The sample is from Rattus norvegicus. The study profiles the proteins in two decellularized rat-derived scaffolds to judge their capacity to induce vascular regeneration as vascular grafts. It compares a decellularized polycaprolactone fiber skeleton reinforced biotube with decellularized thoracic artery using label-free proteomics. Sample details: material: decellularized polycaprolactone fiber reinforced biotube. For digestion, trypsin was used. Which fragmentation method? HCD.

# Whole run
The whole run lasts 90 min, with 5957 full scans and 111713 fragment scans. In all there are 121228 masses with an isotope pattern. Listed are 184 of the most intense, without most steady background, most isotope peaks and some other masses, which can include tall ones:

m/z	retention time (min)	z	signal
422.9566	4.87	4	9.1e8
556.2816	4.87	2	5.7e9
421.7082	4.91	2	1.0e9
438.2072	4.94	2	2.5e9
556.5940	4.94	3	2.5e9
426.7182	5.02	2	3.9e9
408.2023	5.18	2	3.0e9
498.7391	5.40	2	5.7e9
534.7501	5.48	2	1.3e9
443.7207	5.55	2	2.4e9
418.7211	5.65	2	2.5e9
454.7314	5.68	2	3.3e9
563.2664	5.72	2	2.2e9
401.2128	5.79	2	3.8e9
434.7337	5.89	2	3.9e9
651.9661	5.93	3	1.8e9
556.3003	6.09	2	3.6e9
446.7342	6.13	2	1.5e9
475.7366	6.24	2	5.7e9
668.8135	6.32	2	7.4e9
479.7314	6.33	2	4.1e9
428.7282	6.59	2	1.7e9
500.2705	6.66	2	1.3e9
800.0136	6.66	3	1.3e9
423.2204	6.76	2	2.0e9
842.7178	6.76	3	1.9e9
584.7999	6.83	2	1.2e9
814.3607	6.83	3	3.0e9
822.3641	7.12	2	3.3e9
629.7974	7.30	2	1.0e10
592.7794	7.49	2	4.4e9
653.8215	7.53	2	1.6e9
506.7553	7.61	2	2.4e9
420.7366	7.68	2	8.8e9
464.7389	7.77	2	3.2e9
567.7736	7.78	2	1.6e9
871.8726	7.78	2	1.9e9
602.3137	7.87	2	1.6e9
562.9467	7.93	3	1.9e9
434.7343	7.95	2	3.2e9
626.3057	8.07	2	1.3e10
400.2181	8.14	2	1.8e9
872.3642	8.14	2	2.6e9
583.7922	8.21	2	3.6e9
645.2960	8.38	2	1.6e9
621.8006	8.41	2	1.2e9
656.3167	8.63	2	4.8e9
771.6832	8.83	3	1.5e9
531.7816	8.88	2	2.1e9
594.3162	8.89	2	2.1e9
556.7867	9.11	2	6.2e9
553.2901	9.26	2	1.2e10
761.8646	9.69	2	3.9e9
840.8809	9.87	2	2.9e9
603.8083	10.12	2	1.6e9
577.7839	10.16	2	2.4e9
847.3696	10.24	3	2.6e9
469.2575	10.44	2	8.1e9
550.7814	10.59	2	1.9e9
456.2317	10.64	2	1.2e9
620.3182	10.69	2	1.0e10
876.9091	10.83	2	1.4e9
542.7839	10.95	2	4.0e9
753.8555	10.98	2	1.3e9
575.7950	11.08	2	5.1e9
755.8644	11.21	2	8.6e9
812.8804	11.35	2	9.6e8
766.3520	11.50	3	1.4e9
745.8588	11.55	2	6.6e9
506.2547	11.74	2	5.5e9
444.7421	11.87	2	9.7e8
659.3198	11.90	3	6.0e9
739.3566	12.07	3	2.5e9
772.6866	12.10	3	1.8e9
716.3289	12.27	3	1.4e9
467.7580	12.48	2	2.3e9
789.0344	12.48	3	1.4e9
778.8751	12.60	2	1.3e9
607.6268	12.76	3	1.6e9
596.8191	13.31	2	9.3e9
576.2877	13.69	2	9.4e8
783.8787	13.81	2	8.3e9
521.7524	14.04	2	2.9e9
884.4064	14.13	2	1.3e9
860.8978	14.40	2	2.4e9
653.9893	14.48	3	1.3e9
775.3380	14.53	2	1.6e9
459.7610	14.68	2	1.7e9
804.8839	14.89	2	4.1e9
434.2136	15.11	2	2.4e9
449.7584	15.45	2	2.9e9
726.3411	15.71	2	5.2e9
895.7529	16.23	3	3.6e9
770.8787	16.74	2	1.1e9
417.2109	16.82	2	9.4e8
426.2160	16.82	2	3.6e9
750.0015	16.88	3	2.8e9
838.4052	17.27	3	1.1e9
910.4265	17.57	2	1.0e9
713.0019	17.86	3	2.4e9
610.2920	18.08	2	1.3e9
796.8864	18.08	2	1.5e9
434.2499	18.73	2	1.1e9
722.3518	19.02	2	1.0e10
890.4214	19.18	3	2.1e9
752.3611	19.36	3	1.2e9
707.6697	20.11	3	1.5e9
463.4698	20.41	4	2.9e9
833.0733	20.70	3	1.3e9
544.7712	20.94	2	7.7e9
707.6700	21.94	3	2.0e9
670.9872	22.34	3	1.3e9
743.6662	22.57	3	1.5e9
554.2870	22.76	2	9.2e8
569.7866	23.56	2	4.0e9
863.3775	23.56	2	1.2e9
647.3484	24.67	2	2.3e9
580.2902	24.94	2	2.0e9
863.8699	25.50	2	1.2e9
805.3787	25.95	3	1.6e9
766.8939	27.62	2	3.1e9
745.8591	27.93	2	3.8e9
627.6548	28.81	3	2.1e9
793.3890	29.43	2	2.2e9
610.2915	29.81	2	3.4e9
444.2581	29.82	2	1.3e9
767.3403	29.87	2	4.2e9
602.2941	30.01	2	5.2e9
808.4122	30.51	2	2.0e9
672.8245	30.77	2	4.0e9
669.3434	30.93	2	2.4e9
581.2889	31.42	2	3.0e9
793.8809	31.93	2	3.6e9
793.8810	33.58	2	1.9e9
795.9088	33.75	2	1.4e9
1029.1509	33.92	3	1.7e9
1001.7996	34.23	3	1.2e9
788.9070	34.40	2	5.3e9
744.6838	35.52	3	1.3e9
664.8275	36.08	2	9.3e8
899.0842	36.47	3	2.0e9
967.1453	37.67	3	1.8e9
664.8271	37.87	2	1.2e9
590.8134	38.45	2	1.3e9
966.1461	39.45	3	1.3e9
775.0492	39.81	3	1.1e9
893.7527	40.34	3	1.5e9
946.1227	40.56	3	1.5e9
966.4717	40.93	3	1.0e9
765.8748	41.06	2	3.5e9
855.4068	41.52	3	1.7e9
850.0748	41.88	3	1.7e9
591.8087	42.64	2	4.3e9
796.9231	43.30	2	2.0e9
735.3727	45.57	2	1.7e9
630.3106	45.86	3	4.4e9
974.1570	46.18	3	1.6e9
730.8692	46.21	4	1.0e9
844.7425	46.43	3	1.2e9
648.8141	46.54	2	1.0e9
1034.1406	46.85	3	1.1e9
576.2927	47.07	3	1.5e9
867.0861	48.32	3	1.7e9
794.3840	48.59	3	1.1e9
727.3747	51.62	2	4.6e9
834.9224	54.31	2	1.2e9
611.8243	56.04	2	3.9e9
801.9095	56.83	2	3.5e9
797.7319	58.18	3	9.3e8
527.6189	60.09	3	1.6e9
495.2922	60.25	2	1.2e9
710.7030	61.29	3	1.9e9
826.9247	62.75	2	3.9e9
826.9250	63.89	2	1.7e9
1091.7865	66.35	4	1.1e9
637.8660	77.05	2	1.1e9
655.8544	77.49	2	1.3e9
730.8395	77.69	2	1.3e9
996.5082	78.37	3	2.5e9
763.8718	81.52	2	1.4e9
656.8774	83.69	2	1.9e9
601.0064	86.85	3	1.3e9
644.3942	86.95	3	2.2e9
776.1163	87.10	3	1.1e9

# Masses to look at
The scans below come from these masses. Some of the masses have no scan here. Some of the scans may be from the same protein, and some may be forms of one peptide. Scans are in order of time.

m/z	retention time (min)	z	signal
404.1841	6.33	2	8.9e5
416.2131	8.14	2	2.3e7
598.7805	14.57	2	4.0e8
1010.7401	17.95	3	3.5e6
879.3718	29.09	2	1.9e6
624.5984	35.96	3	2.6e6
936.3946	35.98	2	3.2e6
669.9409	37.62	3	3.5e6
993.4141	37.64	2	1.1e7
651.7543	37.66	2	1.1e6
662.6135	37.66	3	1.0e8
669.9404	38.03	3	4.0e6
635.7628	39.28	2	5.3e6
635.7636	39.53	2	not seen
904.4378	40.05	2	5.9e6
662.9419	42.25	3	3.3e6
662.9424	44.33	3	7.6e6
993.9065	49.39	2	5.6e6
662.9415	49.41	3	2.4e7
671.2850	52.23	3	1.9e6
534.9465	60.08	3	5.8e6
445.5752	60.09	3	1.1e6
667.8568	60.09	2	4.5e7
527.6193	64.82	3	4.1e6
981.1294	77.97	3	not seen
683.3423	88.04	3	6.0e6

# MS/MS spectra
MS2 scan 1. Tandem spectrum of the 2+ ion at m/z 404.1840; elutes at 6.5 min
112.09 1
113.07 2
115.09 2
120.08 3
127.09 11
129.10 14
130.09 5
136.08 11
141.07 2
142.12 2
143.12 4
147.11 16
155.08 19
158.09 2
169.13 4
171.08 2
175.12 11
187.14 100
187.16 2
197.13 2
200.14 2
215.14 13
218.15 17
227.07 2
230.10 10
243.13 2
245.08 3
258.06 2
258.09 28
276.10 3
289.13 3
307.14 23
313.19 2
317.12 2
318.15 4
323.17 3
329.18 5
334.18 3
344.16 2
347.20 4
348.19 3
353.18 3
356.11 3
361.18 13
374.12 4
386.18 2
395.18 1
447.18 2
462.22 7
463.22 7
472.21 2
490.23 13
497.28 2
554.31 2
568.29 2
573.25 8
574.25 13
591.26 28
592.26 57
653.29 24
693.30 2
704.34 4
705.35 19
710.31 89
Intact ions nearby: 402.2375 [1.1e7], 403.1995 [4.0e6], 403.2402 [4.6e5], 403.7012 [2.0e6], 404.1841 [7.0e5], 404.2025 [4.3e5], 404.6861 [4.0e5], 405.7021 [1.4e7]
Matched peaks: 175.12 (y1 +R); 361.18 (y3 +GE); 490.23 (y4 +E); 653.29 (y5 +Y); 710.31 (y6 +G); 155.08 (b2 +PG); 318.15 (b3 +Y); 447.18 (b4 +E); 158.09 (y1-NH3); 344.16 (y3-NH3); 472.21 (y4-H2O); 127.09 (a2); 395.18 (prec-H2O²⁺); 112.09 (imm. R-NH3); 136.08 (imm. Y)
Interpretation: PGYEGER
Confidence in the match: high, 98%
Other candidates: none

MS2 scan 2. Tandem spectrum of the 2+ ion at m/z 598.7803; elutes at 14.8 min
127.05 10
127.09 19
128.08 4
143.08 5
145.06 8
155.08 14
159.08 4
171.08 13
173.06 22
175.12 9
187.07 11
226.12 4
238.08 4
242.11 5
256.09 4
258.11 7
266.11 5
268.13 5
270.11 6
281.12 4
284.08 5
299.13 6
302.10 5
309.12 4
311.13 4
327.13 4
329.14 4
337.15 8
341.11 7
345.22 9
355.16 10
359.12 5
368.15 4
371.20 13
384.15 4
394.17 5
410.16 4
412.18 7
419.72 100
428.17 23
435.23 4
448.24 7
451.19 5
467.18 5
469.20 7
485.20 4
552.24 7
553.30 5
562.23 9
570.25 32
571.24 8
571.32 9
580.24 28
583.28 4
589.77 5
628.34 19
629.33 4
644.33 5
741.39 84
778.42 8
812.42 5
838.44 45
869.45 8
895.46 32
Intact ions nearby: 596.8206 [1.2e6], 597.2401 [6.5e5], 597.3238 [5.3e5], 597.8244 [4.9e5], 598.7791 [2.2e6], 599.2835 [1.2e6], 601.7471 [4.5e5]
Matched peaks: 175.12 (y1 +R); 345.22 (y3 +GL); 571.32 (y5 +PE); 628.34 (y6 +G); 741.39 (y7 +P[Oxidation]); 371.20 (y7²⁺); 838.44 (y8 +P); 419.72 (y8²⁺); 895.46 (y9 +G); 448.24 (y9²⁺); 173.06 (b2 +GD); 302.10 (b3 +E); 359.12 (b4 +G); 284.08 (b3-H2O); 341.11 (b4-H2O); 145.06 (a2); 589.77 (prec-H2O²⁺); 127.09 (int GP-CO); 143.08 (int P[Oxidation]G-CO); 155.08 (int GP); 159.08 (int EG-CO); 171.08 (int P[Oxidation]G); 187.07 (int EG); 268.13 (int GPP[Oxidation])
Interpretation: GDEGPP[Oxidation]GPEGLR
Confidence in the match: medium, 75%
Other candidates: none

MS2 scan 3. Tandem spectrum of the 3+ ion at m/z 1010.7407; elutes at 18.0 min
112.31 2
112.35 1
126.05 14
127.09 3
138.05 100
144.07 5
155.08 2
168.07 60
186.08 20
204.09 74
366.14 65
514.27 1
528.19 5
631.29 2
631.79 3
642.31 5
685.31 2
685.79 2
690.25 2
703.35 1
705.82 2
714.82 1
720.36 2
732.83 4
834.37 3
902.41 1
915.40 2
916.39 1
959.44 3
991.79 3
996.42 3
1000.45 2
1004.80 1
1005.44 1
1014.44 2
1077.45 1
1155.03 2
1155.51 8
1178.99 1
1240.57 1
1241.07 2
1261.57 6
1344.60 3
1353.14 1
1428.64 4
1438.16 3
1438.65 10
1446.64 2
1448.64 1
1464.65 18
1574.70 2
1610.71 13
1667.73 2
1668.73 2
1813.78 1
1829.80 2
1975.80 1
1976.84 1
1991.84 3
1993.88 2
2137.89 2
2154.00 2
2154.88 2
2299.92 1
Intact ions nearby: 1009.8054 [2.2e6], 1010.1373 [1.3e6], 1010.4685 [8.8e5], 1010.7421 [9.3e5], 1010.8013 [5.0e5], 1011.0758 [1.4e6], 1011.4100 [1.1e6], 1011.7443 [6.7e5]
Matched peaks: 642.31 (y5); 1000.45 (y9); 138.05 (ox HexNAc fragment); 144.07 (ox HexNAc fragment); 168.07 (ox HexNAc-2H2O); 186.08 (ox HexNAc-H2O); 204.09 (ox HexNAc); 366.14 (ox HexHexNAc); 528.19 (ox Hex2HexNAc); 631.29 (Y0²⁺); 732.83 (Y1²⁺); 834.37 (Y2²⁺); 915.40 (Y3²⁺); 996.42 (Y4²⁺); 1077.45 (Y5²⁺); 1261.57 (Y0); 1464.65 (Y1); 1610.71 (Y1+Fuc); 1667.73 (Y2); 1813.78 (Y2+Fuc); 1829.80 (Y3); 1991.84 (Y4); 631.79 (Y0²⁺ iso1); 1668.73 (Y2 iso1)
Interpretation: N[Glycan:HexNAc4Hex5Fuc1]FTAADWGHSR
Confidence in the match: fairly high, 90%
Other candidates: none

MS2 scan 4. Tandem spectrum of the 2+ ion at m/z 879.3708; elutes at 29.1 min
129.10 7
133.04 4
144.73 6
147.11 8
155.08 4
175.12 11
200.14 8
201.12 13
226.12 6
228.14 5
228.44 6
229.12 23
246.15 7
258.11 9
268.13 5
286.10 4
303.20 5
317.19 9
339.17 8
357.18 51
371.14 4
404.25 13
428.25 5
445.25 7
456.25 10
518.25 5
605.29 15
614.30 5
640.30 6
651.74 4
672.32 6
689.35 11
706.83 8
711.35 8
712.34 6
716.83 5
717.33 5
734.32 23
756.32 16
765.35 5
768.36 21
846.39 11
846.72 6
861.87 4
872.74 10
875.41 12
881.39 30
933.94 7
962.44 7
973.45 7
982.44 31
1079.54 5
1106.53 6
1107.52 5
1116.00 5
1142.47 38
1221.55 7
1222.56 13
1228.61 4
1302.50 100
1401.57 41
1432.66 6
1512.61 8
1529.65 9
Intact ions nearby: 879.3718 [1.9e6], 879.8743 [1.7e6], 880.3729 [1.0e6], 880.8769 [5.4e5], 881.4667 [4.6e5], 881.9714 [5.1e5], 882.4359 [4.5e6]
Matched peaks: 175.12 (y1 +R); 246.15 (y2 +A); 317.19 (y3 +A); 445.25 (y4 +Q); 605.29 (y5 +C[Carbamidomethyl]); 734.32 (y6 +E); 881.39 (y7 +F); 982.44 (y8 +T); 1142.47 (y9 +C[Carbamidomethyl]); 1302.50 (y10 +C[Carbamidomethyl]); 651.74 (y10²⁺); 1401.57 (y11 +V); 1529.65 (y12 +Q); 229.12 (b2 +VE); 357.18 (b3 +Q); 456.25 (b4 +V); 1512.61 (b12); 756.32 (y12-H2O²⁺); 339.17 (b3-H2O); 201.12 (a2); 428.25 (a4); 200.14 (int QV-CO); 228.14 (int QV); 133.04 (imm. C(cam))
Interpretation: VEQVC[Carbamidomethyl]C[Carbamidomethyl]TFEC[Carbamidomethyl]QAAR
Confidence in the match: high, 99%
Other candidates: none

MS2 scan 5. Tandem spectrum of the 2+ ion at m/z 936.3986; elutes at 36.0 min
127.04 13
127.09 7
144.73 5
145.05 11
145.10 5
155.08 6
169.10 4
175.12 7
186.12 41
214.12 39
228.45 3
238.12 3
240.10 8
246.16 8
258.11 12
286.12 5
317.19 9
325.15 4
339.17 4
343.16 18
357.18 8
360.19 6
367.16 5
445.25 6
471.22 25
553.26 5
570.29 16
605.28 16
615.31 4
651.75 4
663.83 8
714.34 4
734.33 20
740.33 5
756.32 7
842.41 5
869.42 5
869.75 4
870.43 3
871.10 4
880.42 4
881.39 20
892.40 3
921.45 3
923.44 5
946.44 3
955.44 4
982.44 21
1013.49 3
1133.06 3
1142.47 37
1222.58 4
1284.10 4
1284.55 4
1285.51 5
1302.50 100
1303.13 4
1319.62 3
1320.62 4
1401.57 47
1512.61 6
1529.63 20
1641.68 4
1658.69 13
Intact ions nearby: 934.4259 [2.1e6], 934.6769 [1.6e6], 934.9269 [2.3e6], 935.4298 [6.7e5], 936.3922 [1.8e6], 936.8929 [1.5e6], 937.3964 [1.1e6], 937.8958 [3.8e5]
Relative to scan 4, the neutral mass is about 114.06 Da heavier. The peaks in common include that scan's y6, y7, y8, y9, y10, y10²⁺, y11 and y12.
Matched peaks: 175.12 (y1 +R); 246.16 (y2 +A); 317.19 (y3 +A); 445.25 (y4 +Q); 605.28 (y5 +C[Carbamidomethyl]); 734.33 (y6 +E); 881.39 (y7 +F); 982.44 (y8 +T); 1142.47 (y9 +C[Carbamidomethyl]); 1302.50 (y10 +C[Carbamidomethyl]); 651.75 (y10²⁺); 1401.57 (y11 +V); 1529.63 (y12 +Q); 214.12 (b2 +NV); 343.16 (b3 +E); 471.22 (b4 +Q); 570.29 (b5 +V); 1512.61 (y12-NH3); 756.32 (y12-H2O²⁺); 325.15 (b3-H2O); 553.26 (b5-NH3); 186.12 (a2); 240.10 (int EQ-H2O); 258.11 (int EQ); 339.17 (int VEQ-H2O); 357.18 (int VEQ)
Interpretation: NVEQVC[Carbamidomethyl]C[Carbamidomethyl]TFEC[Carbamidomethyl]QAAR
Confidence in the match: high, 99%
Other candidates: none

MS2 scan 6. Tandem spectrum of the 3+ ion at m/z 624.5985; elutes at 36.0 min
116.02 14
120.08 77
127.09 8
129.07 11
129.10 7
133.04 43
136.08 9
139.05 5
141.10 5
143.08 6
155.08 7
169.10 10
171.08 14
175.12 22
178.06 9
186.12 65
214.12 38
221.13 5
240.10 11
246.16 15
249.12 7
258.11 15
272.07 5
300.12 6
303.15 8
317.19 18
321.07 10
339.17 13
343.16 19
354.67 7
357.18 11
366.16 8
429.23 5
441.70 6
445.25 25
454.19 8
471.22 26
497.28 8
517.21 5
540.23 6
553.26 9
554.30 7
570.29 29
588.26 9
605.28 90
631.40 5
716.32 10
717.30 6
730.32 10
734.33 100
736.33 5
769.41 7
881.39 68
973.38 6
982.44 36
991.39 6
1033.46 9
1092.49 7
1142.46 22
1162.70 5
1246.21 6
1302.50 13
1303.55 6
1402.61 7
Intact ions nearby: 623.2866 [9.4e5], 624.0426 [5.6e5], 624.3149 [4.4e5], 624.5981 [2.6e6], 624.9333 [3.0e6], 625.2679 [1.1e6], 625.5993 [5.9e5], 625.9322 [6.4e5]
The same neutral mass as scan 5, in a different charge state and at about the same time. Recurring here: scan 5's y3, y4, y5, y6, y7, y8, y9 and y10.
Matched peaks: 175.12 (y1 +R); 246.16 (y2 +A); 317.19 (y3 +A); 445.25 (y4 +Q); 605.28 (y5 +C[Carbamidomethyl]); 303.15 (y5²⁺); 734.33 (y6 +E); 881.39 (y7 +F); 982.44 (y8 +T); 1142.46 (y9 +C[Carbamidomethyl]); 1302.50 (y10 +C[Carbamidomethyl]); 214.12 (b2 +NV); 343.16 (b3 +E); 471.22 (b4 +Q); 570.29 (b5 +V); 730.32 (b6 +C[Carbamidomethyl]); 991.39 (b8 +C[Carbamidomethyl]T); 588.26 (y5-NH3); 716.32 (y6-H2O); 717.30 (y6-NH3); 454.19 (b4-NH3); 553.26 (b5-NH3); 973.38 (b8-H2O); 186.12 (a2); 143.08 (int AA); 221.13 (int TF-CO); 240.10 (int EQ-H2O); 249.12 (int TF); 258.11 (int EQ); 321.07 (int C[Carbamidomethyl]C[Carbamidomethyl]); 339.17 (int VEQ-H2O); 357.18 (int VEQ); 517.21 (int EQVC[Carbamidomethyl]); 120.08 (imm. F); 133.04 (imm. C(cam))
Interpretation: NVEQVC[Carbamidomethyl]C[Carbamidomethyl]TFEC[Carbamidomethyl]QAAR
Confidence in the match: high, 99%
Other candidates: none

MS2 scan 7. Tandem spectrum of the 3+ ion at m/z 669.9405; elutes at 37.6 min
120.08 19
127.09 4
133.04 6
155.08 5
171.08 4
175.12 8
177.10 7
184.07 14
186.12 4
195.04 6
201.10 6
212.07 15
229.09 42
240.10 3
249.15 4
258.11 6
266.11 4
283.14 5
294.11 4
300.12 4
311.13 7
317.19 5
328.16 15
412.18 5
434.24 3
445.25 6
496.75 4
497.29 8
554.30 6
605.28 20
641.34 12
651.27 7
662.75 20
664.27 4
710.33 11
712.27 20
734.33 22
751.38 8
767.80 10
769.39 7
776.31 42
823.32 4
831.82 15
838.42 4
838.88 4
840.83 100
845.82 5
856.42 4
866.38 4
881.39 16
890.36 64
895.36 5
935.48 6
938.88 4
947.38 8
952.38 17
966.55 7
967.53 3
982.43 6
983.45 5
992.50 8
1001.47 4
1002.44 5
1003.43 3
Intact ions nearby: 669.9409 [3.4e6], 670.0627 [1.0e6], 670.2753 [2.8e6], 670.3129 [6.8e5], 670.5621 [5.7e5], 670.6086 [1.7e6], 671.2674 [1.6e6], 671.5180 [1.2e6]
Matched peaks: nothing assigned
Interpretation: no peptide assigned

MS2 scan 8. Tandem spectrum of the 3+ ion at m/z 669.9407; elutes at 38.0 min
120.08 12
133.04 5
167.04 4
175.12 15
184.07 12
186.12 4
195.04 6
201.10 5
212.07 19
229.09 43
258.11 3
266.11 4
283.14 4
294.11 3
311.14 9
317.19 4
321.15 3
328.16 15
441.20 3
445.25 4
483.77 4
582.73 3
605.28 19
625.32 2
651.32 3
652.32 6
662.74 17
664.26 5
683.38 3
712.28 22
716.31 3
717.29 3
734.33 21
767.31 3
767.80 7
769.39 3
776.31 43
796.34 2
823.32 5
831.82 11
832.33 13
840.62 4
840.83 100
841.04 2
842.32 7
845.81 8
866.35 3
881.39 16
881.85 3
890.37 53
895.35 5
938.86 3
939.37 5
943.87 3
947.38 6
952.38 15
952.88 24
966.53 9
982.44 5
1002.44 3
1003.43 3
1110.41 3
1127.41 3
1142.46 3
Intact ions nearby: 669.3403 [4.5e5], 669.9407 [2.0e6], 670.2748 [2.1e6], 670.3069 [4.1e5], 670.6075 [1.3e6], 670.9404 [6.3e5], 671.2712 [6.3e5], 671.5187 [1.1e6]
Matched peaks: nothing assigned
Interpretation: unassigned

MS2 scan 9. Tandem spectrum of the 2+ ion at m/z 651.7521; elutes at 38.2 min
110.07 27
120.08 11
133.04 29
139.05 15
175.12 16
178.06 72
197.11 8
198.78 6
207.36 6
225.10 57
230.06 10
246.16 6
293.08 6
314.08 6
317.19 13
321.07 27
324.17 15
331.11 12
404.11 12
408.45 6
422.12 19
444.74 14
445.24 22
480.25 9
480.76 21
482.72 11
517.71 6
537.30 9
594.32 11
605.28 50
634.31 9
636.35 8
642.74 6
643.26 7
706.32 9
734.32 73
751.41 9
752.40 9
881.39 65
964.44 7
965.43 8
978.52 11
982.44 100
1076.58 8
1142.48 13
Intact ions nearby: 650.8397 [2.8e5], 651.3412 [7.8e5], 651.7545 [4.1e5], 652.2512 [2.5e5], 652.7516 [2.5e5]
Against scan 4, this peptide measures about 455.24 Da lighter. Recurring here: scan 4's y2, y3, y4, y5, y6, y7, y8 and y9.
Matched peaks: 175.12 (y1 +R); 246.16 (y2 +A); 317.19 (y3 +A); 445.24 (y4 +Q); 605.28 (y5 +C[Carbamidomethyl]); 734.32 (y6 +E); 881.39 (y7 +F); 982.44 (y8 +T); 1142.48 (y9 +C[Carbamidomethyl]); 321.07 (b2 +C[Carbamidomethyl]C[Carbamidomethyl]); 422.12 (b3 +T); 964.44 (y8-H2O); 965.43 (y8-NH3); 482.72 (y8-H2O²⁺); 404.11 (b3-H2O); 133.04 (a1); 293.08 (a2); 642.74 (prec-H2O²⁺); 120.08 (imm. F)
Interpretation: C[Carbamidomethyl]C[Carbamidomethyl]TFEC[Carbamidomethyl]QAAR
Confidence in the match: high, 99%
Other candidates: none

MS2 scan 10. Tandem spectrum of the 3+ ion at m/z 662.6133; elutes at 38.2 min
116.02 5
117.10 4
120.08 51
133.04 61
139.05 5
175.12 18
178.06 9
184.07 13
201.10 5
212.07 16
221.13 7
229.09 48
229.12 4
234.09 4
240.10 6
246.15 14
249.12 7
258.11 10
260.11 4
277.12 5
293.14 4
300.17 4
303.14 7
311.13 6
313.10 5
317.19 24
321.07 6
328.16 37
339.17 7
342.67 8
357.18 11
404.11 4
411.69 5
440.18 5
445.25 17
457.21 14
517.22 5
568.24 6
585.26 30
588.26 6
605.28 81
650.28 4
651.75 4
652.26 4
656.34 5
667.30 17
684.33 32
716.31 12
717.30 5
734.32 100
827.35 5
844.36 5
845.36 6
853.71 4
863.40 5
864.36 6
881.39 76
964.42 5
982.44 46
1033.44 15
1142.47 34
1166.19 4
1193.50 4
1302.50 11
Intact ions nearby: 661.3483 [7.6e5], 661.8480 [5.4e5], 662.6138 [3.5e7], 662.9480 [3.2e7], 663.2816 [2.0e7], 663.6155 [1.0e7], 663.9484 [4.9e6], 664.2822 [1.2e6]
Against scan 5, this peptide measures about 114.04 Da heavier. Shared peaks include that scan's y4, y5, y6, y7, y8, y9, y10 and y10²⁺. Shifted by that mass: that scan's b2 to 328.16 (b3 here), b3 to 457.21 (b4 here), b4 to 585.26 (b5 here), b5 to 684.33 (b6 here).
Matched peaks: 175.12 (y1 +R); 246.15 (y2 +A); 317.19 (y3 +A); 445.25 (y4 +Q); 605.28 (y5 +C[Carbamidomethyl]); 303.14 (y5²⁺); 734.32 (y6 +E); 881.39 (y7 +F); 982.44 (y8 +T); 1142.47 (y9 +C[Carbamidomethyl]); 1302.50 (y10 +C[Carbamidomethyl]); 651.75 (y10²⁺); 229.09 (b2 +NN); 328.16 (b3 +V); 457.21 (b4 +E); 585.26 (b5 +Q); 684.33 (b6 +V); 844.36 (b7 +C[Carbamidomethyl]); 588.26 (y5-NH3); 716.31 (y6-H2O); 717.30 (y6-NH3); 864.36 (y7-NH3); 212.07 (b2-NH3); 311.13 (b3-NH3); 440.18 (b4-NH3); 568.24 (b5-NH3); 667.30 (b6-NH3); 201.10 (a2); 300.17 (a3); 656.34 (a6); 221.13 (int TF-CO); 229.12 (int VE); 240.10 (int EQ-H2O); 249.12 (int TF); 258.11 (int EQ); 260.11 (int VC[Carbamidomethyl]); 277.12 (int FE); 321.07 (int C[Carbamidomethyl]C[Carbamidomethyl]); 339.17 (int VEQ-H2O); 357.18 (int VEQ); 120.08 (imm. F); 133.04 (imm. C(cam))
Interpretation: NNVEQVC[Carbamidomethyl]C[Carbamidomethyl]TFEC[Carbamidomethyl]QAAR
Confidence in the match: high, 99%
Other candidates: none

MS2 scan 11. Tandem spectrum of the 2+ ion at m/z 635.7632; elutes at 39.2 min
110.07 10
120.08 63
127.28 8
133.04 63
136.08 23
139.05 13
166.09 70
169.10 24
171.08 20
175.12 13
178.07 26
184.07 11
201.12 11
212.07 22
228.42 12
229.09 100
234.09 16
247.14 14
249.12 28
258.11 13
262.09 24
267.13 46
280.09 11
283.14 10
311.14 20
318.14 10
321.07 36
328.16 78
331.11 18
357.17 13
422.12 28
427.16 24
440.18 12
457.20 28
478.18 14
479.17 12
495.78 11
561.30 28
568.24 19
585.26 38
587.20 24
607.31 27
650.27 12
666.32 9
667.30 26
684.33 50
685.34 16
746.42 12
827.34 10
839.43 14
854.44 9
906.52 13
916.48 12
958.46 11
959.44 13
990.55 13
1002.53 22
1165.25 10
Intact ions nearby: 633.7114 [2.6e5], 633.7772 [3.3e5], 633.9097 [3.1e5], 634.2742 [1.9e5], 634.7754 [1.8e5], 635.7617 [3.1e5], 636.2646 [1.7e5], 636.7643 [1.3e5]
Against scan 10, this peptide measures about 715.31 Da lighter. The peaks in common include that scan's b2, b3, b4, b5 and b6. Shifted by that mass: that scan's y7 to 166.09 (y1 here), y8 to 267.13 (y2 here), y9 to 427.16 (y3 here), y10 to 587.20 (y4 here).
Matched peaks: 166.09 (y1 +F); 267.13 (y2 +T); 427.16 (y3 +C[Carbamidomethyl]); 587.20 (y4 +C[Carbamidomethyl]); 229.09 (b2 +NN); 328.16 (b3 +V); 457.20 (b4 +E); 585.26 (b5 +Q); 684.33 (b6 +V); 249.12 (y2-H2O); 212.07 (b2-NH3); 311.14 (b3-NH3); 440.18 (b4-NH3); 666.32 (b6-H2O); 667.30 (b6-NH3); 827.34 (b7-NH3); 234.09 (int C[Carbamidomethyl]T-CO); 258.11 (int EQ); 262.09 (int C[Carbamidomethyl]T); 321.07 (int C[Carbamidomethyl]C[Carbamidomethyl]); 357.17 (int VEQ); 422.12 (int C[Carbamidomethyl]C[Carbamidomethyl]T); 120.08 (imm. F); 133.04 (imm. C(cam))
Interpretation: NNVEQVC[Carbamidomethyl]C[Carbamidomethyl]TF
Confidence in the match: high, 99%
Other candidates: none

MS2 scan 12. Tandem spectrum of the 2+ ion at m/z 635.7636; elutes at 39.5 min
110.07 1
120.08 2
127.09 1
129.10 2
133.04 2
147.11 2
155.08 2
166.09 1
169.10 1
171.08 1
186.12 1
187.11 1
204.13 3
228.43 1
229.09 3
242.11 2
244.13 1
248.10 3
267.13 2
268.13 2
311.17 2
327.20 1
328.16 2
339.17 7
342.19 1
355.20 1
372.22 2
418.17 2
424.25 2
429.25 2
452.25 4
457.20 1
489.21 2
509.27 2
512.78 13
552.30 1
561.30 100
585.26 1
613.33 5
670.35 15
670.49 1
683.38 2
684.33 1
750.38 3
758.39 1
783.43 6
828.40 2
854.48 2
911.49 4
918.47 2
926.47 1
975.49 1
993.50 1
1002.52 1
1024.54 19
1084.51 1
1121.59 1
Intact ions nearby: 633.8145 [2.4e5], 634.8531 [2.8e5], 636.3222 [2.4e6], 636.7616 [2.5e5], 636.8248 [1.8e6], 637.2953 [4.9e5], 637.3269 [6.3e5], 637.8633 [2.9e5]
Same precursor as scan 11 and at about the same time. Shared peaks include that scan's b2, b3, b4, b5, b6, y1 and y2.
Matched peaks: 166.09 (y1 +F); 267.13 (y2 +T); 229.09 (b2 +NN); 328.16 (b3 +V); 457.20 (b4 +E); 585.26 (b5 +Q); 684.33 (b6 +V); 120.08 (imm. F); 133.04 (imm. C(cam))
Interpretation: NNVEQVC[Carbamidomethyl]C[Carbamidomethyl]TF
Confidence in the match: fairly high, 90%
Other candidates: none

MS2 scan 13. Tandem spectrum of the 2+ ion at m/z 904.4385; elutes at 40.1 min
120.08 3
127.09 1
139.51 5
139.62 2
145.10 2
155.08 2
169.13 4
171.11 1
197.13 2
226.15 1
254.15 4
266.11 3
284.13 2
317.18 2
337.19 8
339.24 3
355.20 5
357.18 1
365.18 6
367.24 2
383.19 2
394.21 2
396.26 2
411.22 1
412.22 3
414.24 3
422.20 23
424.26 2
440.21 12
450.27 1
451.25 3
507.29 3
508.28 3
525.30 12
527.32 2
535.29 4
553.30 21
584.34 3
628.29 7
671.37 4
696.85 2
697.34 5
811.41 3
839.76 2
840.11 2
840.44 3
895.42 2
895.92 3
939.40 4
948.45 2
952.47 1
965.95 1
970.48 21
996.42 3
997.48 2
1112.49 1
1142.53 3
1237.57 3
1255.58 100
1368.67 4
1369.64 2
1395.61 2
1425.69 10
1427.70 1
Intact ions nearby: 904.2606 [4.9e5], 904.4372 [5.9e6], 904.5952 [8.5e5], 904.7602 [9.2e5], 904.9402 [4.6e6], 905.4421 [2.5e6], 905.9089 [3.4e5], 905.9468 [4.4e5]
Matched peaks: 317.18 (y3 +GP[Oxidation]K); 527.32 (y5 +PI); 584.34 (y6 +G); 671.37 (y7 +S); 970.48 (y10 +P[Oxidation]GE); 1142.53 (y12 +GD); 1255.58 (y13 +P[Oxidation]); 628.29 (y13²⁺); 1368.67 (y14 +I); 1425.69 (y15 +G); 811.41 (y17²⁺ +PV); 284.13 (b3 +EGP); 383.19 (b4 +V); 440.21 (b5 +G); 553.30 (b6 +I); 952.47 (y10-H2O); 1237.57 (y13-H2O); 266.11 (b3-H2O); 365.18 (b4-H2O); 422.20 (b5-H2O); 535.29 (b6-H2O); 355.20 (a4); 412.22 (a5); 525.30 (a6); 127.09 (int GP-CO); 155.08 (int GP); 169.13 (int PV-CO); 171.11 (int GI); 197.13 (int PV); 254.15 (int GPV); 367.24 (int PVGI)
Interpretation: EGPVGIP[Oxidation]GDP[Oxidation]GESGPIGP[Oxidation]K
Confidence in the match: low, 55%
Other candidates: EGPVGIP[Oxidation]GDP[Oxidation]GESGP[Oxidation]IGPK - very low, 20%

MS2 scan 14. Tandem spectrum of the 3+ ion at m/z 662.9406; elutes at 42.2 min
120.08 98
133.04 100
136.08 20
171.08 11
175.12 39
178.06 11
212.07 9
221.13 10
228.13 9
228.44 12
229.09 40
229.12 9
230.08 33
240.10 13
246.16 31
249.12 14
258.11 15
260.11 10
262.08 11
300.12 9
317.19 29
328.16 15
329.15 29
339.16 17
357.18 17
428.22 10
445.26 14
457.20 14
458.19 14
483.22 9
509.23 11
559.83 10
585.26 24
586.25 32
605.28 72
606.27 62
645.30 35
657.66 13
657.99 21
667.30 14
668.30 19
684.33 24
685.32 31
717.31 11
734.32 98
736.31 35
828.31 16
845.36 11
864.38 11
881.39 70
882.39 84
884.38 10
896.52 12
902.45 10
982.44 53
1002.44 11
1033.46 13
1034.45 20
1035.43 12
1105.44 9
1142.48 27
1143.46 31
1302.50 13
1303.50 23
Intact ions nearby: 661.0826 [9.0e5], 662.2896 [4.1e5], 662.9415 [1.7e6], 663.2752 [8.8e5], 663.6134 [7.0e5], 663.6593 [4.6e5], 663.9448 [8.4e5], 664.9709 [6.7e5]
Matched peaks: 175.12 (y1 +R); 246.16 (y2 +A); 317.19 (y3 +A); 445.26 (y4 +Q); 605.28 (y5 +C[Carbamidomethyl]); 734.32 (y6 +E); 881.39 (y7 +F); 982.44 (y8 +T); 1142.48 (y9 +C[Carbamidomethyl]); 1302.50 (y10 +C[Carbamidomethyl]); 230.08 (b2 +N[Deamidated]N); 329.15 (b3 +V); 458.19 (b4 +E); 586.25 (b5 +Q); 685.32 (b6 +V); 845.36 (b7 +C[Carbamidomethyl]); 428.22 (y4-NH3); 717.31 (y6-NH3); 864.38 (y7-NH3); 483.22 (y8-NH3²⁺); 212.07 (b2-H2O); 667.30 (b6-H2O); 668.30 (b6-NH3); 828.31 (b7-NH3); 221.13 (int TF-CO); 228.13 (int QV); 229.12 (int VE); 240.10 (int EQ-H2O); 249.12 (int TF); 258.11 (int EQ); 260.11 (int VC[Carbamidomethyl]); 262.08 (int C[Carbamidomethyl]T); 339.16 (int VEQ-H2O); 357.18 (int VEQ); 120.08 (imm. F); 133.04 (imm. C(cam))
Interpretation: N[Deamidated]NVEQVC[Carbamidomethyl]C[Carbamidomethyl]TFEC[Carbamidomethyl]QAAR
Confidence in the match: low, 40%
Other candidates: NN[Deamidated]VEQVC[Carbamidomethyl]C[Carbamidomethyl]TFEC[Carbamidomethyl]QAAR - very low, 35%; NNVEQ[Deamidated]VC[Carbamidomethyl]C[Carbamidomethyl]TFEC[Carbamidomethyl]QAAR - very low, 10%

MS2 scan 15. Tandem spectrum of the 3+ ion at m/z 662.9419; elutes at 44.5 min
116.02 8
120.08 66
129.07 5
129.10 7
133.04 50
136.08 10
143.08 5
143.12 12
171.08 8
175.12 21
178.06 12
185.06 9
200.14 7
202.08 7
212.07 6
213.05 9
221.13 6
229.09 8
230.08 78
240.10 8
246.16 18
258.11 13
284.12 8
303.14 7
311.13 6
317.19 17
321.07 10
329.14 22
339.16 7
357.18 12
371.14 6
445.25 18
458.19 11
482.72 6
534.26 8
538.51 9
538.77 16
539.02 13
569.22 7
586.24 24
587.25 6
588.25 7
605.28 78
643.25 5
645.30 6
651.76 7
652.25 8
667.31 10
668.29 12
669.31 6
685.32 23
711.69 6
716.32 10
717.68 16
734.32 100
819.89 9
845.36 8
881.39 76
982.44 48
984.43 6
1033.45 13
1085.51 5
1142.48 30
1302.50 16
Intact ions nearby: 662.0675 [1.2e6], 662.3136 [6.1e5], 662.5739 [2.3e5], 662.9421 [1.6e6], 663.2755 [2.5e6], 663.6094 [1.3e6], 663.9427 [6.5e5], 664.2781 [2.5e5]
Compared with scan 10, the neutral mass is about 0.99 Da heavier. Recurring here: that scan's y5, y5²⁺, y6, y7, y8, y9, y10 and y10²⁺. Moved by the same mass: scan 10's b2 to 230.08, b3 to 329.14, b4 to 458.19, b5 to 586.24, b6 to 685.32.
Matched peaks: 175.12 (y1 +R); 246.16 (y2 +A); 317.19 (y3 +A); 445.25 (y4 +Q); 605.28 (y5 +C[Carbamidomethyl]); 303.14 (y5²⁺); 734.32 (y6 +E); 881.39 (y7 +F); 982.44 (y8 +T); 1142.48 (y9 +C[Carbamidomethyl]); 1302.50 (y10 +C[Carbamidomethyl]); 651.76 (y10²⁺); 230.08 (b2 +NN[Deamidated]); 329.14 (b3 +V); 458.19 (b4 +E); 586.24 (b5 +Q); 685.32 (b6 +V); 588.25 (y5-NH3); 716.32 (y6-H2O); 482.72 (y8-H2O²⁺); 643.25 (y10-NH3²⁺); 212.07 (b2-H2O); 213.05 (b2-NH3); 311.13 (b3-H2O); 569.22 (b5-NH3); 667.31 (b6-H2O); 668.29 (b6-NH3); 202.08 (a2); 143.08 (int AA); 240.10 (int EQ-H2O); 258.11 (int EQ); 321.07 (int C[Carbamidomethyl]C[Carbamidomethyl]); 339.16 (int VEQ-H2O); 357.18 (int VEQ); 120.08 (imm. F); 133.04 (imm. C(cam)); 652.25 (y10²⁺ iso1)
Interpretation: NN[Deamidated]VEQVC[Carbamidomethyl]C[Carbamidomethyl]TFEC[Carbamidomethyl]QAAR
Confidence in the match: low, 50%
Other candidates: N[Deamidated]NVEQVC[Carbamidomethyl]C[Carbamidomethyl]TFEC[Carbamidomethyl]QAAR - low, 45%

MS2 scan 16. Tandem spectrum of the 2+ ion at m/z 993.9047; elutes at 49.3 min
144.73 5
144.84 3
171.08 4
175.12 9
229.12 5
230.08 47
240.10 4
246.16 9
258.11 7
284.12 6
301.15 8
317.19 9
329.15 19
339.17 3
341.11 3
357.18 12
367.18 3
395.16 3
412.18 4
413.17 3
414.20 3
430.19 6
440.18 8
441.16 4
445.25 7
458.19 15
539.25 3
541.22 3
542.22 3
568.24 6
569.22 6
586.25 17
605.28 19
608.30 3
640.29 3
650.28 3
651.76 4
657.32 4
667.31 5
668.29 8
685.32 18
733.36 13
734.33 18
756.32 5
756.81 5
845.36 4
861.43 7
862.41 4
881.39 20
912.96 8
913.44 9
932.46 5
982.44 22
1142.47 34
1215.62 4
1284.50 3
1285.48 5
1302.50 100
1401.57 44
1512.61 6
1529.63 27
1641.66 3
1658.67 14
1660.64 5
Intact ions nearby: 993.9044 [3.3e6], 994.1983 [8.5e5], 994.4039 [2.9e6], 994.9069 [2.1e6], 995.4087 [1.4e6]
Compared with scan 10, this peptide measures about 0.98 Da heavier. Recurring here: scan 10's y4, y5, y6, y7, y8, y9, y10 and y10²⁺. Shifted by that mass: that scan's b2 to 230.08, b3 to 329.15, b4 to 458.19, b5 to 586.25, b6 to 685.32.
Matched peaks: 175.12 (y1 +R); 246.16 (y2 +A); 317.19 (y3 +A); 445.25 (y4 +Q); 605.28 (y5 +C[Carbamidomethyl]); 734.33 (y6 +E); 881.39 (y7 +F); 982.44 (y8 +T); 1142.47 (y9 +C[Carbamidomethyl]); 1302.50 (y10 +C[Carbamidomethyl]); 651.76 (y10²⁺); 1401.57 (y11 +V); 1529.63 (y12 +Q); 1658.67 (y13 +E); 230.08 (b2 +NN[Deamidated]); 329.15 (b3 +V); 458.19 (b4 +E); 586.25 (b5 +Q); 685.32 (b6 +V); 1284.50 (y10-H2O); 1285.48 (y10-NH3); 1512.61 (y12-NH3); 756.81 (y12-NH3²⁺); 1641.66 (y13-NH3); 440.18 (b4-H2O); 441.16 (b4-NH3); 568.24 (b5-H2O); 569.22 (b5-NH3); 667.31 (b6-H2O); 668.29 (b6-NH3); 301.15 (a3); 430.19 (a4); 657.32 (a6); 229.12 (int VE); 240.10 (int EQ-H2O); 258.11 (int EQ); 339.17 (int VEQ-H2O); 357.18 (int VEQ)
Interpretation: NN[Deamidated]VEQVC[Carbamidomethyl]C[Carbamidomethyl]TFEC[Carbamidomethyl]QAAR
Confidence in the match: low, 60%
Other candidates: N[Deamidated]NVEQVC[Carbamidomethyl]C[Carbamidomethyl]TFEC[Carbamidomethyl]QAAR - low, 40%

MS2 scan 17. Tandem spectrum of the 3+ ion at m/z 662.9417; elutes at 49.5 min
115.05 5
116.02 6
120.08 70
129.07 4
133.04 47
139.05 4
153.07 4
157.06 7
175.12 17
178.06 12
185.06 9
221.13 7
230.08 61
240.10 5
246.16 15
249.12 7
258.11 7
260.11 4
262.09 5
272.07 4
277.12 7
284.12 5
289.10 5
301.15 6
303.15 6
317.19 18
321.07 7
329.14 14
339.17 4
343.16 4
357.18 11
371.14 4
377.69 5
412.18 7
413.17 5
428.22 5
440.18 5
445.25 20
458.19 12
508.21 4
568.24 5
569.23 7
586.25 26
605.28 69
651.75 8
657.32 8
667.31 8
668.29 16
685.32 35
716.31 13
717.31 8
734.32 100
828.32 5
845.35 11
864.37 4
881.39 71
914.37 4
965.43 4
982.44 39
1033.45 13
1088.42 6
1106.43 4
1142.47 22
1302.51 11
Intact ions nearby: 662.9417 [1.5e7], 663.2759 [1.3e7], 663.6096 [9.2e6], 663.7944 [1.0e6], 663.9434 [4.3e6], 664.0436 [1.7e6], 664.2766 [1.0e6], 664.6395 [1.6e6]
Against scan 10, the neutral mass is about 0.99 Da heavier. Shared peaks include that scan's y5, y5²⁺, y6, y7, y8, y9, y10 and y10²⁺. Shifted by that mass: scan 10's b2 to 230.08, b3 to 329.14, b4 to 458.19, b5 to 586.25, b6 to 685.32.
Matched peaks: 175.12 (y1 +R); 246.16 (y2 +A); 317.19 (y3 +A); 445.25 (y4 +Q); 605.28 (y5 +C[Carbamidomethyl]); 303.15 (y5²⁺); 734.32 (y6 +E); 881.39 (y7 +F); 982.44 (y8 +T); 1142.47 (y9 +C[Carbamidomethyl]); 1302.51 (y10 +C[Carbamidomethyl]); 651.75 (y10²⁺); 230.08 (b2 +N[Deamidated]N); 329.14 (b3 +V); 458.19 (b4 +E); 586.25 (b5 +Q); 685.32 (b6 +V); 845.35 (b7 +C[Carbamidomethyl]); 1106.43 (b9 +C[Carbamidomethyl]T); 428.22 (y4-NH3); 716.31 (y6-H2O); 864.37 (y7-NH3); 440.18 (b4-H2O); 568.24 (b5-H2O); 569.23 (b5-NH3); 667.31 (b6-H2O); 668.29 (b6-NH3); 828.32 (b7-NH3); 1088.42 (b9-H2O); 301.15 (a3); 657.32 (a6); 221.13 (int TF-CO); 240.10 (int EQ-H2O); 249.12 (int TF); 258.11 (int EQ); 260.11 (int VC[Carbamidomethyl]); 262.09 (int C[Carbamidomethyl]T); 277.12 (int FE); 289.10 (int C[Carbamidomethyl]Q); 321.07 (int C[Carbamidomethyl]C[Carbamidomethyl]); 339.17 (int VEQ-H2O); 343.16 (int NVE); 357.18 (int VEQ); 120.08 (imm. F); 133.04 (imm. C(cam))
Interpretation: N[Deamidated]NVEQVC[Carbamidomethyl]C[Carbamidomethyl]TFEC[Carbamidomethyl]QAAR
Confidence in the match: low, 55%
Other candidates: NN[Deamidated]VEQVC[Carbamidomethyl]C[Carbamidomethyl]TFEC[Carbamidomethyl]QAAR - low, 45%

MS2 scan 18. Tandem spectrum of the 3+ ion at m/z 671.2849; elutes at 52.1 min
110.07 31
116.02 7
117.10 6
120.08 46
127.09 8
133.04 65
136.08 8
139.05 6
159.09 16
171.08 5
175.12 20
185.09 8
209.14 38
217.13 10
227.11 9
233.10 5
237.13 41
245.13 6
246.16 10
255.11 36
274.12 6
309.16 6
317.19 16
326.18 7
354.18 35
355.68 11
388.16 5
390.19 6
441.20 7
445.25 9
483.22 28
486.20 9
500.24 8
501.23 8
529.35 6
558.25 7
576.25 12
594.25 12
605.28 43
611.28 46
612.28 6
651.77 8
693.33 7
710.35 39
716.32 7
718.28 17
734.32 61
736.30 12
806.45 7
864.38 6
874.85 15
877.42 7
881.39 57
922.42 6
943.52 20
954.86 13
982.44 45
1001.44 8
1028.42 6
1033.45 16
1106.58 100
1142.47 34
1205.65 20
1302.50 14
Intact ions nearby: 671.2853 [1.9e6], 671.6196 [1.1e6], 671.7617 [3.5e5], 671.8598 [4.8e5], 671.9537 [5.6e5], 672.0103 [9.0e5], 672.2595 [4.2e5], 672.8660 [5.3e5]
Against scan 10, the neutral mass is about 26.01 Da heavier. Recurring here: scan 10's y3, y4, y5, y6, y7, y8, y9 and y10. Moved by the same mass: scan 10's b2 to 255.11, b3 to 354.18, b4 to 483.22, b5 to 611.28, b6 to 710.35.
Matched peaks: 175.12 (y1 +R); 246.16 (y2 +A); 317.19 (y3 +A); 445.25 (y4 +Q); 605.28 (y5 +C[Carbamidomethyl]); 734.32 (y6 +E); 881.39 (y7 +F); 441.20 (y7²⁺); 982.44 (y8 +T); 1142.47 (y9 +C[Carbamidomethyl]); 1302.50 (y10 +C[Carbamidomethyl]); 255.11 (b2 +[Delta:H(2)C(2)]-NN); 354.18 (b3 +V); 483.22 (b4 +E); 611.28 (b5 +Q); 710.35 (b6 +V); 716.32 (y6-H2O); 864.38 (y7-NH3); 594.25 (b5-NH3); 693.33 (b6-NH3); 227.11 (a2); 326.18 (a3); 388.16 (int QVC[Carbamidomethyl]); 120.08 (imm. F); 133.04 (imm. C(cam))
Interpretation: [Delta:H(2)C(2)]-NNVEQVC[Carbamidomethyl]C[Carbamidomethyl]TFEC[Carbamidomethyl]QAAR
Confidence in the match: fairly high, 85%
Other candidates: none

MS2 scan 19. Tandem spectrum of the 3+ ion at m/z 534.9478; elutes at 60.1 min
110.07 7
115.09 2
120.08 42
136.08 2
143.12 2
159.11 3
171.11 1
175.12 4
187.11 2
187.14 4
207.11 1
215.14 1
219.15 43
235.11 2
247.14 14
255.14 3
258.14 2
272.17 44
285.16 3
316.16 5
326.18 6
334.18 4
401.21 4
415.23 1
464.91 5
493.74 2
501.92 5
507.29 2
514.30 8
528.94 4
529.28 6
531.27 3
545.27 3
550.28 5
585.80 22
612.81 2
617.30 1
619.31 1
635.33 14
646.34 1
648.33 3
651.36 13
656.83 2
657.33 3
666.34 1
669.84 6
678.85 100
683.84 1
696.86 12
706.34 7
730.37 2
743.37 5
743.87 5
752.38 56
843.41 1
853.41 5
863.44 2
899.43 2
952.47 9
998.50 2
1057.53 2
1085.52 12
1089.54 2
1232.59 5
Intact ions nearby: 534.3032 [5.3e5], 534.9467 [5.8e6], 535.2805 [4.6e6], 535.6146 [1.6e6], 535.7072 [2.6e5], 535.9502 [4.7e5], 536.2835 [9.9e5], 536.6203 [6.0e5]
Matched peaks: 175.12 (y1 +R); 272.17 (y2 +P); 401.21 (y3 +E); 514.30 (y4 +L); 651.36 (y5 +H); 326.18 (y5²⁺); 493.74 (y8²⁺ +TPD[Cation:Na]); 550.28 (y9²⁺ +I); 585.80 (y10²⁺ +A); 635.33 (y11²⁺ +V); 678.85 (y12²⁺ +S); 752.38 (y13²⁺ +F); 501.92 (y13³⁺); 247.14 (b2 +VF); 334.18 (b3 +S); 952.47 (b9); 1089.54 (b10 +H); 545.27 (b10²⁺); 666.34 (b12²⁺ +LE); 255.14 (y2-NH3); 669.84 (y12-H2O²⁺); 743.37 (y13-H2O²⁺); 743.87 (y13-NH3²⁺); 316.16 (b3-H2O); 415.23 (b4-H2O); 657.33 (b12-H2O²⁺); 219.15 (a2); 528.94 (prec-H2O³⁺); 529.28 (prec-NH3³⁺); 143.12 (int VA-CO); 159.11 (int SV-CO); 171.11 (int VA); 187.11 (int SV); 187.14 (int IT-CO); 207.11 (int FS-CO); 215.14 (int IT); 235.11 (int FS); 258.14 (int SVA); 110.07 (imm. H); 120.08 (imm. F)
Interpretation: VFSVAITPDHLEPR with a sodium ion in place of a proton (+21.982 Da); the site is not settled
Confidence in the match: fairly high, 90%
Other candidates: none

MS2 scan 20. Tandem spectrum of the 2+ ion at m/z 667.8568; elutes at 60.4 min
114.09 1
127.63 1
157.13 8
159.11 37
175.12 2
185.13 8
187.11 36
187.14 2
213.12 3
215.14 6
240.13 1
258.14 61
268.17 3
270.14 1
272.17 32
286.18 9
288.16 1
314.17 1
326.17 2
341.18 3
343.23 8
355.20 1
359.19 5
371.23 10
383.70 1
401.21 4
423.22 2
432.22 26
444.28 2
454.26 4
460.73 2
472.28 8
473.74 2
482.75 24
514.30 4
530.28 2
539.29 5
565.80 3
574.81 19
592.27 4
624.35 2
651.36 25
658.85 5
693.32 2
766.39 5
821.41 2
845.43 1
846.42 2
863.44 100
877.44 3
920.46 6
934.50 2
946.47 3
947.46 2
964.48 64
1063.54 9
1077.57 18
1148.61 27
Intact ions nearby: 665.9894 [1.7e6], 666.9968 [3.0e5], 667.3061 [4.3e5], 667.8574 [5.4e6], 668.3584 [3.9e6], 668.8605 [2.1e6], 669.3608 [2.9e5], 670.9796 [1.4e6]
Compared with scan 19, this peptide measures about 268.12 Da lighter. The two peak together, so the shorter may have broken off the longer in the ion source. Shared peaks include scan 19's y1, y2, y3, y4 and y5. Shifted by that mass: that scan's b10 to 821.41 (b8 here).
Matched peaks: 175.12 (y1 +R); 272.17 (y2 +P); 401.21 (y3 +E); 514.30 (y4 +L); 651.36 (y5 +H); 766.39 (y6 +D); 383.70 (y6²⁺); 863.44 (y7 +P); 432.22 (y7²⁺); 964.48 (y8 +T); 482.75 (y8²⁺); 1077.57 (y9 +I); 539.29 (y9²⁺); 1148.61 (y10 +A); 574.81 (y10²⁺); 624.35 (y11²⁺ +V); 187.11 (b2 +SV); 258.14 (b3 +A); 371.23 (b4 +I); 472.28 (b5 +T); 821.41 (b8 +PDH); 934.50 (b9 +L); 1063.54 (b10 +E); 845.43 (y7-H2O); 846.42 (y7-NH3); 423.22 (y7-H2O²⁺); 946.47 (y8-H2O); 947.46 (y8-NH3); 473.74 (y8-H2O²⁺); 530.28 (y9-H2O²⁺); 565.80 (y10-H2O²⁺); 240.13 (b3-H2O); 454.26 (b5-H2O); 159.11 (a2); 343.23 (a4); 444.28 (a5); 658.85 (prec-H2O²⁺); 157.13 (int AI-CO); 185.13 (int AI); 187.14 (int IT-CO); 215.14 (int IT); 268.17 (int AIT-H2O); 286.18 (int AIT); 592.27 (int PDHLE)
Interpretation: SVAITPDHLEPR
Confidence in the match: high, 99%
Other candidates: none

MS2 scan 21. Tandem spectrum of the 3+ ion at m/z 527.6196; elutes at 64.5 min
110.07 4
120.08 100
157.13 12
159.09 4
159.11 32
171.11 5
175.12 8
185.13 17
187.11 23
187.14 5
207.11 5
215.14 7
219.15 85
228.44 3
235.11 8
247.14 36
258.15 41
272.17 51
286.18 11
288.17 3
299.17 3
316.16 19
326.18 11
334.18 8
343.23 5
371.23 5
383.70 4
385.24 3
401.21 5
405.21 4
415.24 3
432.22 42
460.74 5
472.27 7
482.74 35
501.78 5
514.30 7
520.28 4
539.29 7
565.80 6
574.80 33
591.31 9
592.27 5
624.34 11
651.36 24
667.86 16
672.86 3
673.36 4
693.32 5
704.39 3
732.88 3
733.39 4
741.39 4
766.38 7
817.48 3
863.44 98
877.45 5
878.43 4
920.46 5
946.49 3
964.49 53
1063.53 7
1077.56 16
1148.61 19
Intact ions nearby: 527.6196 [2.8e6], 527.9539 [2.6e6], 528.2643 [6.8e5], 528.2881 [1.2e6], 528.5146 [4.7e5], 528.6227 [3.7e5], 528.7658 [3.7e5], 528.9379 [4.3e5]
Against scan 19, the neutral mass is about 21.98 Da lighter. Recurring here: scan 19's b2, b3, y1, y2, y3, y4, y5 and y5²⁺. Moved by the same mass, divided by the ion's charge: scan 19's y8²⁺ to 482.74, y9²⁺ to 539.29, y10²⁺ to 574.80, y11²⁺ to 624.34, y12²⁺ to 667.86.
Matched peaks: 175.12 (y1 +R); 272.17 (y2 +P); 401.21 (y3 +E); 514.30 (y4 +L); 651.36 (y5 +H); 326.18 (y5²⁺); 766.38 (y6 +D); 383.70 (y6²⁺); 863.44 (y7 +P); 432.22 (y7²⁺); 964.49 (y8 +T); 482.74 (y8²⁺); 1077.56 (y9 +I); 539.29 (y9²⁺); 1148.61 (y10 +A); 574.80 (y10²⁺); 624.34 (y11²⁺ +V); 667.86 (y12²⁺ +S); 741.39 (y13²⁺ +F); 247.14 (b2 +VF); 334.18 (b3 +S); 946.49 (y8-H2O); 565.80 (y10-H2O²⁺); 732.88 (y13-NH3²⁺); 316.16 (b3-H2O); 415.24 (b4-H2O); 219.15 (a2); 157.13 (int AI-CO); 159.11 (int SV-CO); 171.11 (int VA); 185.13 (int AI); 187.11 (int SV); 187.14 (int IT-CO); 207.11 (int FS-CO); 215.14 (int IT); 235.11 (int FS); 258.15 (int SVA); 286.18 (int AIT); 371.23 (int SVAI); 385.24 (int VAIT); 405.21 (int FSVA); 592.27 (int PDHLE); 110.07 (imm. H); 120.08 (imm. F); 733.39 (y13-NH3²⁺ iso1)
Interpretation: VFSVAITPDHLEPR
Confidence in the match: high, 99%
Other candidates: none

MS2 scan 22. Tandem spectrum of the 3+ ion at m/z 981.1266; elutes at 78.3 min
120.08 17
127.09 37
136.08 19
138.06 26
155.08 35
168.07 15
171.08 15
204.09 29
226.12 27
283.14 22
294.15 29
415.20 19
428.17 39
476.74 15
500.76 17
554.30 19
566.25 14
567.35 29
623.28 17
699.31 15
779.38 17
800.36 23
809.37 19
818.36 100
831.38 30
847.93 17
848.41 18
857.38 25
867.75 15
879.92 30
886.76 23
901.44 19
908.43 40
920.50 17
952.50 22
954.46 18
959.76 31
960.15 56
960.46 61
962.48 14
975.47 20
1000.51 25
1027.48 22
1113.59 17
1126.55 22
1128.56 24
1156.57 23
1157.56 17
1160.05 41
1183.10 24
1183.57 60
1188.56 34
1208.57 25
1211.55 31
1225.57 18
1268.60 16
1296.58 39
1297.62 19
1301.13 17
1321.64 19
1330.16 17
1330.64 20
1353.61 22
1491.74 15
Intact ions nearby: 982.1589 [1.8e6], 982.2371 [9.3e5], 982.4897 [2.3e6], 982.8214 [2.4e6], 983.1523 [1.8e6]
Matched peaks: 294.15 (y2 +M[Oxidation]K); 831.38 (y14²⁺); 879.92 (y15²⁺ +P); 908.43 (y16²⁺ +G); 1160.05 (y21²⁺); 1188.56 (y22²⁺ +G); 1301.13 (y24²⁺ +PQ); 886.76 (y25³⁺ +G); 155.08 (b2 +GP); 566.25 (b6); 623.28 (b7 +G); 1027.48 (b11); 1126.55 (b12 +V); 1211.55 (b24²⁺); 127.09 (a2); 975.47 (prec-NH3³⁺); 283.14 (int GPQ)
Interpretation: GPEGPQGPP[Oxidation]GHVGPP[Oxidation]GPDEC[Carbamidomethyl]EILDIIM[Oxidation]K
Confidence in the match: very low, 35%
Other candidates: none

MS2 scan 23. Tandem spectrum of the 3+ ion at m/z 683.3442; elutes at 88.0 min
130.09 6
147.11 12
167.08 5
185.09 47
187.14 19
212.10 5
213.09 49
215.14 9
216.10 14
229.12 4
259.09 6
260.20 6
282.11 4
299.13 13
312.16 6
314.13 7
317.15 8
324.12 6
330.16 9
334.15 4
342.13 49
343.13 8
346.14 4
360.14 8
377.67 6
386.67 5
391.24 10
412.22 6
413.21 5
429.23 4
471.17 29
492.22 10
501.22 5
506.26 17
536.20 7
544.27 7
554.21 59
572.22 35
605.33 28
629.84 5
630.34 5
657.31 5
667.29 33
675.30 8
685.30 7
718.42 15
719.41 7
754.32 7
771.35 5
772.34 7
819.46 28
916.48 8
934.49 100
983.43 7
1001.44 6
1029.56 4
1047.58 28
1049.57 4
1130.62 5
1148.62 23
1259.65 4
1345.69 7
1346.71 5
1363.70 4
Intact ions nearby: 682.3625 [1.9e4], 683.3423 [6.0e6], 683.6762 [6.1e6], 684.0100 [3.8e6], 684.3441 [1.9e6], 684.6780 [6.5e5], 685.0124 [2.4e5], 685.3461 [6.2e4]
Matched peaks: 147.11 (y1 +K); 260.20 (y2 +I); 391.24 (y3 +M); 506.26 (y4 +D); 605.33 (y5 +V); 718.42 (y6 +I); 819.46 (y7 +T); 934.49 (y8 +D); 1047.58 (y9 +I); 1148.62 (y10 +T); 213.09 (b2 +[Delta:H(2)C(2)]-DA); 342.13 (b3 +E); 471.17 (b4 +E); 572.22 (b5 +T); 685.30 (b6 +I); 772.34 (b7 +S); 1001.44 (b9 +QT); 130.09 (y1-NH3); 916.48 (y8-H2O); 1029.56 (y9-H2O); 1130.62 (y10-H2O); 1259.65 (y11-NH3); 629.84 (y11-H2O²⁺); 1345.69 (y12-H2O); 324.12 (b3-H2O); 554.21 (b5-H2O); 667.29 (b6-H2O); 754.32 (b7-H2O); 983.43 (b9-H2O); 185.09 (a2); 314.13 (a3); 657.31 (a6); 187.14 (int TI-CO); 215.14 (int TI); 216.10 (int SQ); 229.12 (int ID); 259.09 (int EE); 299.13 (int SQT-H2O); 312.16 (int TID-H2O); 317.15 (int SQT); 330.16 (int TID); 346.14 (int VDM); 360.14 (int EET); 429.23 (int DTIV); 630.34 (y11-H2O²⁺ iso1)
Interpretation: [Delta:H(2)C(2)]-DAEETISQTIDTIVDMIK
Confidence in the match: fairly high, 85%
Other candidates: none

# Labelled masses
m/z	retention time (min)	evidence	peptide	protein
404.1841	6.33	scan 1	PGYEGER	Col6a1
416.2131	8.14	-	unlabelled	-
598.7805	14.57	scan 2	GDEGPP[Oxidation]GPEGLR (uncertain)	Col6a1, if the peptide is right
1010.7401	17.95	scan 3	N[Glycan:HexNAc4Hex5Fuc1]FTAADWGHSR	Col6a1
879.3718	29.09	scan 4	VEQVC[Carbamidomethyl]C[Carbamidomethyl]TFEC[Carbamidomethyl]QAAR	Col6a1
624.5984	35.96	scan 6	NVEQVC[Carbamidomethyl]C[Carbamidomethyl]TFEC[Carbamidomethyl]QAAR	Col6a1
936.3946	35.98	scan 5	NVEQVC[Carbamidomethyl]C[Carbamidomethyl]TFEC[Carbamidomethyl]QAAR	Col6a1
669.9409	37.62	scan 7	unlabelled	-
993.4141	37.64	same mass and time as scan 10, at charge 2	NNVEQVC[Carbamidomethyl]C[Carbamidomethyl]TFEC[Carbamidomethyl]QAAR	Col6a1
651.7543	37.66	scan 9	C[Carbamidomethyl]C[Carbamidomethyl]TFEC[Carbamidomethyl]QAAR	Col6a1
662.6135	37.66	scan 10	NNVEQVC[Carbamidomethyl]C[Carbamidomethyl]TFEC[Carbamidomethyl]QAAR	Col6a1
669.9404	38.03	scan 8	unlabelled	-
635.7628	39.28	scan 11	NNVEQVC[Carbamidomethyl]C[Carbamidomethyl]TF	Col6a1
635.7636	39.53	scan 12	NNVEQVC[Carbamidomethyl]C[Carbamidomethyl]TF	Col6a1
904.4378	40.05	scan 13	EGPVGIP[Oxidation]GDP[Oxidation]GESGPIGP[Oxidation]K (uncertain)	Col6a1, if the peptide is right
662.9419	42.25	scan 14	N[Deamidated]NVEQVC[Carbamidomethyl]C[Carbamidomethyl]TFEC[Carbamidomethyl]QAAR (site uncertain)	Col6a1
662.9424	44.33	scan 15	NN[Deamidated]VEQVC[Carbamidomethyl]C[Carbamidomethyl]TFEC[Carbamidomethyl]QAAR (site uncertain)	Col6a1
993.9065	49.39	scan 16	NN[Deamidated]VEQVC[Carbamidomethyl]C[Carbamidomethyl]TFEC[Carbamidomethyl]QAAR (site uncertain)	Col6a1
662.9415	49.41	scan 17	N[Deamidated]NVEQVC[Carbamidomethyl]C[Carbamidomethyl]TFEC[Carbamidomethyl]QAAR (site uncertain)	Col6a1
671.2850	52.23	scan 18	[Delta:H(2)C(2)]-NNVEQVC[Carbamidomethyl]C[Carbamidomethyl]TFEC[Carbamidomethyl]QAAR	Col6a1
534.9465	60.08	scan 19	VFSVAITPDHLEPR with a sodium ion in place of a proton (+21.982 Da) (unlocalised)	Col6a1
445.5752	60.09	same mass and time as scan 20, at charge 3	SVAITPDHLEPR	Col6a1
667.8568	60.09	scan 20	SVAITPDHLEPR	Col6a1
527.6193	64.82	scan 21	VFSVAITPDHLEPR	Col6a1
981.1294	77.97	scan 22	GPEGPQGPP[Oxidation]GHVGPP[Oxidation]GPDEC[Carbamidomethyl]EILDIIM[Oxidation]K (only a guess)	Col6a1, if the peptide is right
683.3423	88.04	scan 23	[Delta:H(2)C(2)]-DAEETISQTIDTIVDMIK	Col6a1

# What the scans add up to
- Scans 1, 3, 4, 5, 6, 9, 10, 11, 12, 14, 15, 16, 17, 18, 19, 20, 21 and 23: 10 peptides of Collagen alpha-1(VI) chain (Col6a1, D3ZUL3). These scans cover residues 194-207, 220-264 and 273-279 of its 1034 residues. Scans 2, 13 and 22 may belong here too.